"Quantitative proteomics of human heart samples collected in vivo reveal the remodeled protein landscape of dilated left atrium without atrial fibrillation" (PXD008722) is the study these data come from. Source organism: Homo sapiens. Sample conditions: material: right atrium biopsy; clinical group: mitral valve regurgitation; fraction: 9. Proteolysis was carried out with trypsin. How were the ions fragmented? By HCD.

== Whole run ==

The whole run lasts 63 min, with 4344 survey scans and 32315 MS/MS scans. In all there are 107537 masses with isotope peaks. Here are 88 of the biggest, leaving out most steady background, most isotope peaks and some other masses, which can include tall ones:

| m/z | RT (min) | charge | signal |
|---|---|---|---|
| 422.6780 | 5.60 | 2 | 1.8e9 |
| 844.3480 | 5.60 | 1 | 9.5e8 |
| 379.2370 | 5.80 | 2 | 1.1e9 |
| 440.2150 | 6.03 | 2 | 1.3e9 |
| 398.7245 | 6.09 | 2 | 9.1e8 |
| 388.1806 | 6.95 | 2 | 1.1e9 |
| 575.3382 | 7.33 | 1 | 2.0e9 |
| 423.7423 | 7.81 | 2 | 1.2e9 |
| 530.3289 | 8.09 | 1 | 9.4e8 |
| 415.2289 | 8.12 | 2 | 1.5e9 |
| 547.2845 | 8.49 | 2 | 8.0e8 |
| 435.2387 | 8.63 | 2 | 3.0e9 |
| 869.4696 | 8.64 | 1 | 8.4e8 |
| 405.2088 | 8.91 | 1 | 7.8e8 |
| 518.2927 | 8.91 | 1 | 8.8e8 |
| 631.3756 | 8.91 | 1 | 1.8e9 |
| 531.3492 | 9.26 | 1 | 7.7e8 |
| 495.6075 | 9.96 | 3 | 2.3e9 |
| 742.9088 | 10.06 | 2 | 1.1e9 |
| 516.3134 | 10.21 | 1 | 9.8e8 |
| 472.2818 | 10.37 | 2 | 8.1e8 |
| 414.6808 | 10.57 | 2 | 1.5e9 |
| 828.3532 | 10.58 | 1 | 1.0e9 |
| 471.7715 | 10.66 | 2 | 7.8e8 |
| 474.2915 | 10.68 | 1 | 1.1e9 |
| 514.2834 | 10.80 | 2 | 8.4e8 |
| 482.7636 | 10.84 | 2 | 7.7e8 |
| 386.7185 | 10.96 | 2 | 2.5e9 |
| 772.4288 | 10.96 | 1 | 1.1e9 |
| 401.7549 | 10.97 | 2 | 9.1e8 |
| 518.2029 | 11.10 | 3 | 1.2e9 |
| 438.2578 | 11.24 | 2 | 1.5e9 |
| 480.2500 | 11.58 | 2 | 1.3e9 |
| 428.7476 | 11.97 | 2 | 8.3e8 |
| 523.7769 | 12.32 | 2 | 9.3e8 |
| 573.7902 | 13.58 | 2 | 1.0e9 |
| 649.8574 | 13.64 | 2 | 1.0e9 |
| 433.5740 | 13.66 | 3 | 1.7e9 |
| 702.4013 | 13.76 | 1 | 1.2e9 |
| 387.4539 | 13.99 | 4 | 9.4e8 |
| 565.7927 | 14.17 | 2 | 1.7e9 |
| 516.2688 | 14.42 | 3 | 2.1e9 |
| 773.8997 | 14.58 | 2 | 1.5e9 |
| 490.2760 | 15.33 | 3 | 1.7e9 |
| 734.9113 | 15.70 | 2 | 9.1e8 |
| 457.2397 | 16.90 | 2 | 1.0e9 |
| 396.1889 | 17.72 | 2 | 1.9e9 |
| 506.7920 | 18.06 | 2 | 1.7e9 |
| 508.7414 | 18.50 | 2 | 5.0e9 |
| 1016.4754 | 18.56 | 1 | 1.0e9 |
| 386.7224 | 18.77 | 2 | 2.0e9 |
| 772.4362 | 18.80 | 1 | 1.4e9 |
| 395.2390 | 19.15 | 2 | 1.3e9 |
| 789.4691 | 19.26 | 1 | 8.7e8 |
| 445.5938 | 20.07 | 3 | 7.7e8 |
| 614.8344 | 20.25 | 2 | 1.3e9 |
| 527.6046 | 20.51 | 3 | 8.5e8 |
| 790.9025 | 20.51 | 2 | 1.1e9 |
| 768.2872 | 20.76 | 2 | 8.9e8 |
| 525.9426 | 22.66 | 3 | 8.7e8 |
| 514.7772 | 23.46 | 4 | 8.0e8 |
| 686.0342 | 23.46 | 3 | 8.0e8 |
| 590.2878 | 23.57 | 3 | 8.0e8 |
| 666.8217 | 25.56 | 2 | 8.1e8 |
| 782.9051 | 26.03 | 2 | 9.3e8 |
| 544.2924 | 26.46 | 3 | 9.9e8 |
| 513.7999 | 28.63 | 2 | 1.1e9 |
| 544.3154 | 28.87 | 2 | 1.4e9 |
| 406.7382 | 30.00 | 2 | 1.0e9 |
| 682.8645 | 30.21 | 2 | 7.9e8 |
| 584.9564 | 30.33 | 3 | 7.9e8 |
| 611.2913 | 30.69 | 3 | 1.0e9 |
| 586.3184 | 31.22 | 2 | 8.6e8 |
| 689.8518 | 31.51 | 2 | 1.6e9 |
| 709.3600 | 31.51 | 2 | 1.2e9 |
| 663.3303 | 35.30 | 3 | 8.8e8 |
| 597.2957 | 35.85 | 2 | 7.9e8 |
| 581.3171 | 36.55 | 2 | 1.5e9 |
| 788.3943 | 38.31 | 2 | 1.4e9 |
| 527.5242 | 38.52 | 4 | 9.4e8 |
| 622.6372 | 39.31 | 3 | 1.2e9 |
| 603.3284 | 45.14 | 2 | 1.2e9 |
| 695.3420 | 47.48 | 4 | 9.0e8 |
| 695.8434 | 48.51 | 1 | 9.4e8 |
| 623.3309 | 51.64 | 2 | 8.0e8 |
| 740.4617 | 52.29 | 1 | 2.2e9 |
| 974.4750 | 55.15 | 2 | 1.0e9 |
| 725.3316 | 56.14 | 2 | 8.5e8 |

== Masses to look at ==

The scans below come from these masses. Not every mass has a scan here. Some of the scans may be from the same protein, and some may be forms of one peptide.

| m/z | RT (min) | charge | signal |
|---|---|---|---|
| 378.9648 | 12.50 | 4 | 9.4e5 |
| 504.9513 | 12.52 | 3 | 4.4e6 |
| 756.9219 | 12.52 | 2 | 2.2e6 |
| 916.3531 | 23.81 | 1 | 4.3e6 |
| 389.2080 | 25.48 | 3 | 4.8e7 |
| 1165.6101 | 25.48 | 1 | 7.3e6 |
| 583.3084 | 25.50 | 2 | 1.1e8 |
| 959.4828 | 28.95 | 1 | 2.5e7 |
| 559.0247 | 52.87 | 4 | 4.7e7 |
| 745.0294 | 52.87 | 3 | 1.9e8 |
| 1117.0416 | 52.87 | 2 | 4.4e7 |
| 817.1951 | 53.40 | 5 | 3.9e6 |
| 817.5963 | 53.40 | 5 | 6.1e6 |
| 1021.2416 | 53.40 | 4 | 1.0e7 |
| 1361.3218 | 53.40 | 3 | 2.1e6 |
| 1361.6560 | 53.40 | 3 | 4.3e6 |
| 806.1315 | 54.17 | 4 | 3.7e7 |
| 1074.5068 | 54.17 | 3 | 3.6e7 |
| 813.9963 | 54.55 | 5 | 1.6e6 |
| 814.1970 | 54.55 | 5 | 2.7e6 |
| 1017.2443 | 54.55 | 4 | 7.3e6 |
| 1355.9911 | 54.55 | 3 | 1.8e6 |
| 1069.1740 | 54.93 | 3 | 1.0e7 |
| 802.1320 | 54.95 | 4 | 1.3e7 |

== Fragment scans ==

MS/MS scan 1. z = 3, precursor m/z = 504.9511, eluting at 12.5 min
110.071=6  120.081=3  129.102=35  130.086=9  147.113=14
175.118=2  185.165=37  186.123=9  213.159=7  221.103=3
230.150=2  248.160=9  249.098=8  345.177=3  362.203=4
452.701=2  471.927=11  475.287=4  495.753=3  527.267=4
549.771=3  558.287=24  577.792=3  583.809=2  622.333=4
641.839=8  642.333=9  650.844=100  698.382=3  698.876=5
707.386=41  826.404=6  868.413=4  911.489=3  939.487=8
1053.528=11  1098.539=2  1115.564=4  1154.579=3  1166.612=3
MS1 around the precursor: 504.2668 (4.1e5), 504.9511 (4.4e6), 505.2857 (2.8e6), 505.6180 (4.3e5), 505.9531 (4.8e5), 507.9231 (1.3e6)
Sequences that fit:
* VLGKPRQ(+0.98)EELNTK	95%
From: Myosin light chain 3 (MYL3, P08590)
Peak assignments:
  147.113 y1
  248.160 y2
  362.203 y3
  475.287 y4
  1115.564 y9
  558.287 y9^2+
  622.333 y10^2+
  650.844 y11^2+
  707.386 y12^2+
  471.927 y12^3+
  213.159 b2
  129.102 y1-H2O
  130.086 y1-NH3
  230.150 y2-H2O
  345.177 y3-NH3
  1098.539 y9-NH3
  549.771 y9-NH3^2+
  641.839 y11-H2O^2+
  642.333 y11-NH3^2+
  698.382 y12-H2O^2+
  698.876 y12-NH3^2+
  185.165 a2
  186.123 internal GK

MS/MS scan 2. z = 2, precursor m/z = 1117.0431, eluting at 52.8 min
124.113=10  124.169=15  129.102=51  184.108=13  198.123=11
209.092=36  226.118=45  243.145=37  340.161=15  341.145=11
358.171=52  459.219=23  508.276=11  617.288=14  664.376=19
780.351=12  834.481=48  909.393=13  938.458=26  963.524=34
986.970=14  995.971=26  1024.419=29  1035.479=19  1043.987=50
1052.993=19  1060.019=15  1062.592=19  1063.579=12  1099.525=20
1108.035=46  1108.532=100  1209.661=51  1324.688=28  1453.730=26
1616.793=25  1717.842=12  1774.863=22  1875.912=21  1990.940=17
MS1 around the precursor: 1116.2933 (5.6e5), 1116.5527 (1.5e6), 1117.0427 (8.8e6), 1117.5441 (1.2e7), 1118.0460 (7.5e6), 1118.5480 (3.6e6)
Sequences that fit:
* NKDTGTYEDFVEGLRVFDK	99%
From: Myosin light chain 3 (MYL3, P08590)
Peak assignments:
  508.276 y4
  664.376 y5
  834.481 y7
  963.524 y8
  1062.592 y9
  1209.661 y10
  1324.688 y11
  1453.730 y12
  1616.793 y13
  1717.842 y14
  1774.863 y15
  1875.912 y16
  938.458 y16^2+
  1990.940 y17
  995.971 y17^2+
  1060.019 y18^2+
  243.145 b2
  358.171 b3
  459.219 b4
  617.288 b6
  780.351 b7
  909.393 b8
  1024.419 b9
  1043.987 b18^2+
  129.102 y1-H2O
  986.970 y17-H2O^2+
  226.118 b2-NH3
  340.161 b3-H2O
  341.145 b3-NH3
  1035.479 b18-NH3^2+
  1108.035 precursor-H2O^2+
  1108.532 precursor-NH3^2+

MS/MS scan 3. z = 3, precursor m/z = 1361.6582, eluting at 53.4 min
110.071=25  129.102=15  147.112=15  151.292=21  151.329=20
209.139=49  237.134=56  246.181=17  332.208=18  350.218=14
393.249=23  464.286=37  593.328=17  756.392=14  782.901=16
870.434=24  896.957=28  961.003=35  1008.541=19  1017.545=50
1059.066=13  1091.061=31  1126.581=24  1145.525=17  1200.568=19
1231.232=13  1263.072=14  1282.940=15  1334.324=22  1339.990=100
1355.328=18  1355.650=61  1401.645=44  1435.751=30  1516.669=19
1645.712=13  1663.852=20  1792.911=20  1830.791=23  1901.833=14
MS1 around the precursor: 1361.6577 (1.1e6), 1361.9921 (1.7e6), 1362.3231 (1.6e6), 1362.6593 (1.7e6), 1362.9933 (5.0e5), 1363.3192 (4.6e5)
Sequences that fit:
* HVLATLGERLTEDEVEKLM(+15.99)AGQEDSNGC(+57.02)INYEAFVK via the M+1 peak	99%
From: Myosin light chain 3 (MYL3, P08590)
Peak assignments:
  147.112 y1
  246.181 y2
  393.249 y3
  464.286 y4
  593.328 y5
  756.392 y6
  870.434 y7
  1200.568 y10
  1401.645 y12
  1516.669 y13
  1645.712 y14
  1830.791 y16
  1901.833 y17
  1145.525 y20^2+
  237.134 b2
  350.218 b3
  1435.751 b13
  782.901 b14^2+
  1663.852 b15
  1792.911 b16
  896.957 b16^2+
  961.003 b17^2+
  1017.545 b18^2+
  1091.061 b19^2+
  1126.581 b20^2+
  129.102 y1-H2O
  332.208 b3-H2O
  1008.541 b18-H2O^2+
  209.139 a2
  1339.990 precursor-CH4SO^3+
  1355.650 precursor-NH3^3+
  110.071 H immonium

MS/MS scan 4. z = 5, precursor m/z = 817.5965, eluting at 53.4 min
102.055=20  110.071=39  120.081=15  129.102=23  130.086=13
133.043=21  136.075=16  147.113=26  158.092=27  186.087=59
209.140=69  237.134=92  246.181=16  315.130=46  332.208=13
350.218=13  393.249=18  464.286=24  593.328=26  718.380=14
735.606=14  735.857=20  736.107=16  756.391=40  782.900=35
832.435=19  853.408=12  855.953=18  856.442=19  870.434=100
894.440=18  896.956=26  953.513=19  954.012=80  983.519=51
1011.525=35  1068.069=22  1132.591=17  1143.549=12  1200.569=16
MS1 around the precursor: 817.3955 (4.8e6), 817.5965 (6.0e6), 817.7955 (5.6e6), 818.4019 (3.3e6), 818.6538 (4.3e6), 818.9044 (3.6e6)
Sequences that fit:
* HVLATLGERLTEDEVEKLM(+15.99)AGQEDSNGC(+57.02)INYEAFVK via the M+2 peak	85%
* HVLATLGERLTEDEVEKLM(+15.99)AGQEDSN(+0.98)GC(+57.02)INYEAFVK via the M+1 peak	5%
Either deamidation, or the instrument picked a heavier isotope.
From: Myosin light chain 3 (MYL3, P08590)
Peak assignments, assuming the first:
  147.113 y1
  246.181 y2
  393.249 y3
  464.286 y4
  593.328 y5
  756.391 y6
  870.434 y7
  983.519 y8
  1143.549 y9
  1200.569 y10
  237.134 b2
  350.218 b3
  718.380 b13^2+
  782.900 b14^2+
  832.435 b15^2+
  896.956 b16^2+
  894.440 b24^3+
  129.102 y1-H2O
  130.086 y1-NH3
  853.408 y7-NH3
  332.208 b3-H2O
  209.140 a2
  158.092 internal GQ-CO
  186.087 internal GQ
  315.130 internal GQE
  102.055 E immonium
  110.071 H immonium
  120.081 F immonium
  133.043 C(cam) immonium
  136.075 Y immonium

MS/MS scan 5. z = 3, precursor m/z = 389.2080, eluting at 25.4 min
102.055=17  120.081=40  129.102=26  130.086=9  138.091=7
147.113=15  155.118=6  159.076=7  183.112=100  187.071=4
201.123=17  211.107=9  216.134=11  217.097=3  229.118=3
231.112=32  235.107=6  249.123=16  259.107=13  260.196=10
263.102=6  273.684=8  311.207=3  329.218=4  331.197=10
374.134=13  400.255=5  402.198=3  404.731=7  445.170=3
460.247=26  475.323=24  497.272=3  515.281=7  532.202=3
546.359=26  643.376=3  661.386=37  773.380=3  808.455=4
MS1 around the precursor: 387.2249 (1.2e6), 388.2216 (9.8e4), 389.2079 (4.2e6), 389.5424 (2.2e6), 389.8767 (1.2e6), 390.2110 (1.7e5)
Sequences that fit:
* EVEFDASKIK	99%
From: Myosin light chain 3 (MYL3, P08590)
Peak assignments:
  147.113 y1
  260.196 y2
  475.323 y4
  546.359 y5
  273.684 y5^2+
  661.386 y6
  331.197 y6^2+
  808.455 y7
  404.731 y7^2+
  229.118 b2
  129.102 y1-H2O
  130.086 y1-NH3
  643.376 y6-H2O
  460.247 y8-H2O^2+
  211.107 b2-H2O
  102.055 a1
  201.123 a2
  159.076 internal AS
  187.071 internal DA
  216.134 internal SK
  235.107 internal FD-CO
  263.102 internal FD
  311.207 internal SKI-H2O
  329.218 internal SKI
  400.255 internal ASKI
  402.198 internal DASK
  120.081 F immonium

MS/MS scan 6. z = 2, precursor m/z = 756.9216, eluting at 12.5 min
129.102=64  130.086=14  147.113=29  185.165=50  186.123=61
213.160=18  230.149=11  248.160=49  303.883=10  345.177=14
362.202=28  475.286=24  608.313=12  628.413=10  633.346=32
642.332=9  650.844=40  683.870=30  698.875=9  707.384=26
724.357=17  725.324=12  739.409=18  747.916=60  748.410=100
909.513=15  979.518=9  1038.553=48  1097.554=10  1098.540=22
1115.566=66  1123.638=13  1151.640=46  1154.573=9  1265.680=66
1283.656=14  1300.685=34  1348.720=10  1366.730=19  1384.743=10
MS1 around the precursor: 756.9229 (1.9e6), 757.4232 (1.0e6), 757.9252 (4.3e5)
The same neutral mass as scan 1, at another charge and at about the same time. Recurring here: that scan's b2, y1, y2, y3, y4, y9, y11^2+ and y12^2+.
Sequences that fit:
* VLGKPRQ(+0.98)EELNTK	95%
From: Myosin light chain 3 (MYL3, P08590)
Peak assignments:
  147.113 y1
  248.160 y2
  362.202 y3
  475.286 y4
  1115.566 y9
  1300.685 y11
  650.844 y11^2+
  707.384 y12^2+
  213.160 b2
  909.513 b8
  1038.553 b9
  1151.640 b10
  1265.680 b11
  633.346 b11^2+
  1366.730 b12
  683.870 b12^2+
  129.102 y1-H2O
  130.086 y1-NH3
  230.149 y2-H2O
  345.177 y3-NH3
  1097.554 y9-H2O
  1098.540 y9-NH3
  1283.656 y11-NH3
  642.332 y11-NH3^2+
  698.875 y12-NH3^2+
  1348.720 b12-H2O
  185.165 a2
  1123.638 a10
  747.916 precursor-H2O^2+
  748.410 precursor-NH3^2+
  186.123 internal GK

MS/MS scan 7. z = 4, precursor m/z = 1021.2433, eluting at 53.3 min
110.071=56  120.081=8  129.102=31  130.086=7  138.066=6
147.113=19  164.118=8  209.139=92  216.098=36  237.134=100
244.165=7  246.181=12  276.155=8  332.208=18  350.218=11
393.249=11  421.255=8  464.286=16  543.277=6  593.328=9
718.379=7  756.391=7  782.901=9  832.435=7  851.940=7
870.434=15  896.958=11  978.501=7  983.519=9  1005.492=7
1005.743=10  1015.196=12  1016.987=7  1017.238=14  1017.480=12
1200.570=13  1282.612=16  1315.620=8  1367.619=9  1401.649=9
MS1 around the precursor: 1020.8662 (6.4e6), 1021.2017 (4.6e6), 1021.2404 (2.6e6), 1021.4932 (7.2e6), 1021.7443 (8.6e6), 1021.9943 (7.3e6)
Sequences that fit:
* HVLATLGERLTEDEVEKLM(+15.99)AGQEDSNGC(+57.02)INYEAFVK	99%
From: Myosin light chain 3 (MYL3, P08590)
Peak assignments:
  147.113 y1
  246.181 y2
  393.249 y3
  464.286 y4
  593.328 y5
  756.391 y6
  870.434 y7
  983.519 y8
  1200.570 y10
  1401.649 y12
  1282.612 y34^3+
  237.134 b2
  350.218 b3
  421.255 b4
  718.379 b13^2+
  782.901 b14^2+
  832.435 b15^2+
  896.958 b16^2+
  129.102 y1-H2O
  130.086 y1-NH3
  332.208 b3-H2O
  209.139 a2
  1016.987 precursor-NH3^4+
  110.071 H immonium
  120.081 F immonium
  1017.238 precursor-NH3^4+ M+1
  1017.480 precursor-NH3^4+ M+2

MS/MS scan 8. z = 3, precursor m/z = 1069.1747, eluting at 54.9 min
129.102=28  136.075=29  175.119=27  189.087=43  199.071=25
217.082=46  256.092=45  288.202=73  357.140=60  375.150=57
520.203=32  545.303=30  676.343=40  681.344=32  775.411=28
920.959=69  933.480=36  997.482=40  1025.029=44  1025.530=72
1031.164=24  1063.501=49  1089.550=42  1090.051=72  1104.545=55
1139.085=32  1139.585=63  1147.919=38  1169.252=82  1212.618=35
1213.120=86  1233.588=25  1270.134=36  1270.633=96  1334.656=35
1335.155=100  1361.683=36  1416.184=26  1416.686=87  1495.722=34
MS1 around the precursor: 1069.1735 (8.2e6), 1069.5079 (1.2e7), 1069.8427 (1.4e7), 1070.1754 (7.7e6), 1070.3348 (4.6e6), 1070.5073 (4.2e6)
Sequences that fit:
* DTGTYEDFVEGLRVFDKEGNGTVMGAELR	99%
From: Myosin light chain 3 (MYL3, P08590)
Peak assignments:
  175.119 y1
  288.202 y2
  545.303 y5
  676.343 y6
  775.411 y7
  933.480 y9
  1104.545 y11
  1233.588 y12
  1361.683 y13
  681.344 y13^2+
  1025.029 y19^2+
  1089.550 y20^2+
  1139.085 y21^2+
  1212.618 y22^2+
  1270.134 y23^2+
  1334.656 y24^2+
  1416.184 y25^2+
  217.082 b2
  375.150 b4
  199.071 b2-H2O
  256.092 b3-H2O
  357.140 b4-H2O
  520.203 b5-H2O
  189.087 a2
  1063.501 precursor-NH3^3+
  136.075 Y immonium
  1025.530 y19^2+ M+1
  1090.051 y20^2+ M+1
  1139.585 y21^2+ M+1
  1213.120 y22^2+ M+1
  1270.633 y23^2+ M+1
  1335.155 y24^2+ M+1

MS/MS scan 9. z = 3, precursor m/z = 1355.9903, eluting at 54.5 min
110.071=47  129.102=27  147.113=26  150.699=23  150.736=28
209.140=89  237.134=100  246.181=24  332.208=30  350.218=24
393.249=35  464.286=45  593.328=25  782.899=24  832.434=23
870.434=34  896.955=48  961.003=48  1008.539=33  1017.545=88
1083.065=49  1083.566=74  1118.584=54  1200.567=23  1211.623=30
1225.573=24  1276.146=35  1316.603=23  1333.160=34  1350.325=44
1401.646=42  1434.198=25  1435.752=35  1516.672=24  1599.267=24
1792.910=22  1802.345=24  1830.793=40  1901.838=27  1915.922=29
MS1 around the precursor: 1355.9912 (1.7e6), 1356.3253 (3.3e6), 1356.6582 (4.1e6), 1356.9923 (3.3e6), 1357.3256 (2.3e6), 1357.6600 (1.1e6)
Compared with scan 7, the neutral mass is about 16.00 Da lighter. The peaks in common include that scan's y1, y2, y3, y4, y5, y7, y10 and y12.
Sequences that fit:
* HVLATLGERLTEDEVEKLMAGQEDSNGC(+57.02)INYEAFVK	99%
From: Myosin light chain 3 (MYL3, P08590)
Peak assignments:
  147.113 y1
  246.181 y2
  393.249 y3
  464.286 y4
  593.328 y5
  870.434 y7
  1200.567 y10
  1401.646 y12
  1516.672 y13
  1830.793 y16
  1901.838 y17
  237.134 b2
  350.218 b3
  1435.752 b13
  782.899 b14^2+
  832.434 b15^2+
  1792.910 b16
  896.955 b16^2+
  961.003 b17^2+
  1017.545 b18^2+
  1083.065 b19^2+
  1118.584 b20^2+
  1333.160 b24^2+
  129.102 y1-H2O
  332.208 b3-H2O
  1008.539 b18-H2O^2+
  209.140 a2
  110.071 H immonium
  1083.566 b19^2+ M+1

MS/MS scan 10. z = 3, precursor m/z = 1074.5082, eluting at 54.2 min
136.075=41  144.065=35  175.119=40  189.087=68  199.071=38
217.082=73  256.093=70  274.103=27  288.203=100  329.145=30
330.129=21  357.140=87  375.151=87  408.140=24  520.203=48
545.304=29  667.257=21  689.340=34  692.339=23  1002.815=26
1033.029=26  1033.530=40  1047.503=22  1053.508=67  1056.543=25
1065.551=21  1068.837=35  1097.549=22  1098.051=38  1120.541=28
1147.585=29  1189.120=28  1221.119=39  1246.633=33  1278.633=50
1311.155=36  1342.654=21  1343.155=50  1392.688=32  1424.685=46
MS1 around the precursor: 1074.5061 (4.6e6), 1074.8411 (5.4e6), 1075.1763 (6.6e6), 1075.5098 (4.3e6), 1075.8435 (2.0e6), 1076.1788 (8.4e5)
Compared with scan 8, this peptide measures about 16.00 Da heavier. Recurring here: scan 8's b2, b4, y1, y2 and y5. Moved by the same mass, divided by the ion's charge: that scan's y6 to 692.339, y11 to 1120.541, y13^2+ to 689.340, y19^2+ to 1033.029, y20^2+ to 1097.549.
Sequences that fit:
* DTGTYEDFVEGLRVFDKEGNGTVM(+15.99)GAELR	90%
From: Myosin light chain 3 (MYL3, P08590)
Peak assignments:
  175.119 y1
  288.203 y2
  545.304 y5
  692.339 y6
  1120.541 y11
  689.340 y13^2+
  1033.029 y19^2+
  1097.549 y20^2+
  1342.654 y24^2+
  217.082 b2
  274.103 b3
  375.151 b4
  667.257 b6
  1056.543 y11-CH4SO
  1065.551 y20-CH4SO^2+
  199.071 b2-H2O
  256.093 b3-H2O
  357.140 b4-H2O
  520.203 b5-H2O
  189.087 a2
  1068.837 precursor-NH3^3+
  408.140 internal YED
  136.075 Y immonium
  1033.530 y19^2+ M+1
  1098.051 y20^2+ M+1
  1343.155 y24^2+ M+1

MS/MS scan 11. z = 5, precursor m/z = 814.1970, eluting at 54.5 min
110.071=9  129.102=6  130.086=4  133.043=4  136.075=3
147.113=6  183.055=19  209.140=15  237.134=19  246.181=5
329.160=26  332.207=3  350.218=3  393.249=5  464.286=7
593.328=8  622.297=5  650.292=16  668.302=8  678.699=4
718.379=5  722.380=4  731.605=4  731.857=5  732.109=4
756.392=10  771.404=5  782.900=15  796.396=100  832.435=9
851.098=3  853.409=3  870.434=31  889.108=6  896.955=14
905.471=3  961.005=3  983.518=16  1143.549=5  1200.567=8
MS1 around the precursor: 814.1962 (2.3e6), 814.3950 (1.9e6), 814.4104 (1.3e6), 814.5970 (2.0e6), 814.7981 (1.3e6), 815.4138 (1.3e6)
Sequences that fit:
* HVLATLGERLTEDEVEKLMAGQEDSNGC(+57.02)INYEAFVK via the M+1 peak	95%
* HVLATLGERLTEDEVEKLMAGQEDSN(+0.98)GC(+57.02)INYEAFVK	5%
Either deamidation, or the instrument picked a heavier isotope.
From: Myosin light chain 3 (MYL3, P08590)
Peak assignments, assuming the first:
  147.113 y1
  246.181 y2
  393.249 y3
  464.286 y4
  593.328 y5
  756.392 y6
  870.434 y7
  983.518 y8
  1143.549 y9
  1200.567 y10
  237.134 b2
  350.218 b3
  718.379 b13^2+
  782.900 b14^2+
  832.435 b15^2+
  896.955 b16^2+
  961.005 b17^2+
  678.699 b18^3+
  722.380 b19^3+
  889.108 b24^3+
  129.102 y1-H2O
  130.086 y1-NH3
  853.409 y7-NH3
  332.207 b3-H2O
  209.140 a2
  110.071 H immonium
  133.043 C(cam) immonium
  136.075 Y immonium

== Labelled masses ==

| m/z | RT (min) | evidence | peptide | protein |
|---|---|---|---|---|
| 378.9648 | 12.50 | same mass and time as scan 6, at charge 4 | VLGKPRQ(+0.98)EELNTK | MYL3 |
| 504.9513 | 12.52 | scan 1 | VLGKPRQ(+0.98)EELNTK | MYL3 |
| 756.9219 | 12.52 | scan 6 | VLGKPRQ(+0.98)EELNTK | MYL3 |
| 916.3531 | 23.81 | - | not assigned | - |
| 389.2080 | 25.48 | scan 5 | EVEFDASKIK | MYL3 |
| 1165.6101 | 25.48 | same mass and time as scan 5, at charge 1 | EVEFDASKIK | MYL3 |
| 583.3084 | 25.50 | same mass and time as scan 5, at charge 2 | EVEFDASKIK | MYL3 |
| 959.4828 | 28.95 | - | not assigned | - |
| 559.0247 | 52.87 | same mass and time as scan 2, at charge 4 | NKDTGTYEDFVEGLRVFDK | MYL3 |
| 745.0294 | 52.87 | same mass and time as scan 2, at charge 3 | NKDTGTYEDFVEGLRVFDK | MYL3 |
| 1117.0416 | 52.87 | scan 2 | NKDTGTYEDFVEGLRVFDK | MYL3 |
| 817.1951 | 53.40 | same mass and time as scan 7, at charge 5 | HVLATLGERLTEDEVEKLM(+15.99)AGQEDSNGC(+57.02)INYEAFVK | MYL3 |
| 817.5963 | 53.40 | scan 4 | HVLATLGERLTEDEVEKLM(+15.99)AGQEDSNGC(+57.02)INYEAFVK via the M+2 peak | MYL3 |
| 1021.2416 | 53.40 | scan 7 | HVLATLGERLTEDEVEKLM(+15.99)AGQEDSNGC(+57.02)INYEAFVK | MYL3 |
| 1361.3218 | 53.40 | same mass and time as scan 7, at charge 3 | HVLATLGERLTEDEVEKLM(+15.99)AGQEDSNGC(+57.02)INYEAFVK | MYL3 |
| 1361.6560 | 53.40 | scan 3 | HVLATLGERLTEDEVEKLM(+15.99)AGQEDSNGC(+57.02)INYEAFVK via the M+1 peak | MYL3 |
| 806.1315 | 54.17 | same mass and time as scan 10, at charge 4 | DTGTYEDFVEGLRVFDKEGNGTVM(+15.99)GAELR | MYL3 |
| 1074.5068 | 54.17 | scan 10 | DTGTYEDFVEGLRVFDKEGNGTVM(+15.99)GAELR | MYL3 |
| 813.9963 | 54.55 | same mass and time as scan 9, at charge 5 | HVLATLGERLTEDEVEKLMAGQEDSNGC(+57.02)INYEAFVK | MYL3 |
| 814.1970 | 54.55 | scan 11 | HVLATLGERLTEDEVEKLMAGQEDSNGC(+57.02)INYEAFVK via the M+1 peak | MYL3 |
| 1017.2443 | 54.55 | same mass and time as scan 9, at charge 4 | HVLATLGERLTEDEVEKLMAGQEDSNGC(+57.02)INYEAFVK | MYL3 |
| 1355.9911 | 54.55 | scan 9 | HVLATLGERLTEDEVEKLMAGQEDSNGC(+57.02)INYEAFVK | MYL3 |
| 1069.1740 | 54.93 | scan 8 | DTGTYEDFVEGLRVFDKEGNGTVMGAELR | MYL3 |
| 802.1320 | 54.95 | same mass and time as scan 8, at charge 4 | DTGTYEDFVEGLRVFDKEGNGTVMGAELR | MYL3 |

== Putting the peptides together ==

- Scans 1, 2, 3, 4, 5, 6, 7, 8, 9, 10 and 11: 5 peptides of Myosin light chain 3 (MYL3, P08590). These scans cover residues 34-43, 95-107 and 124-190 of its 195 residues.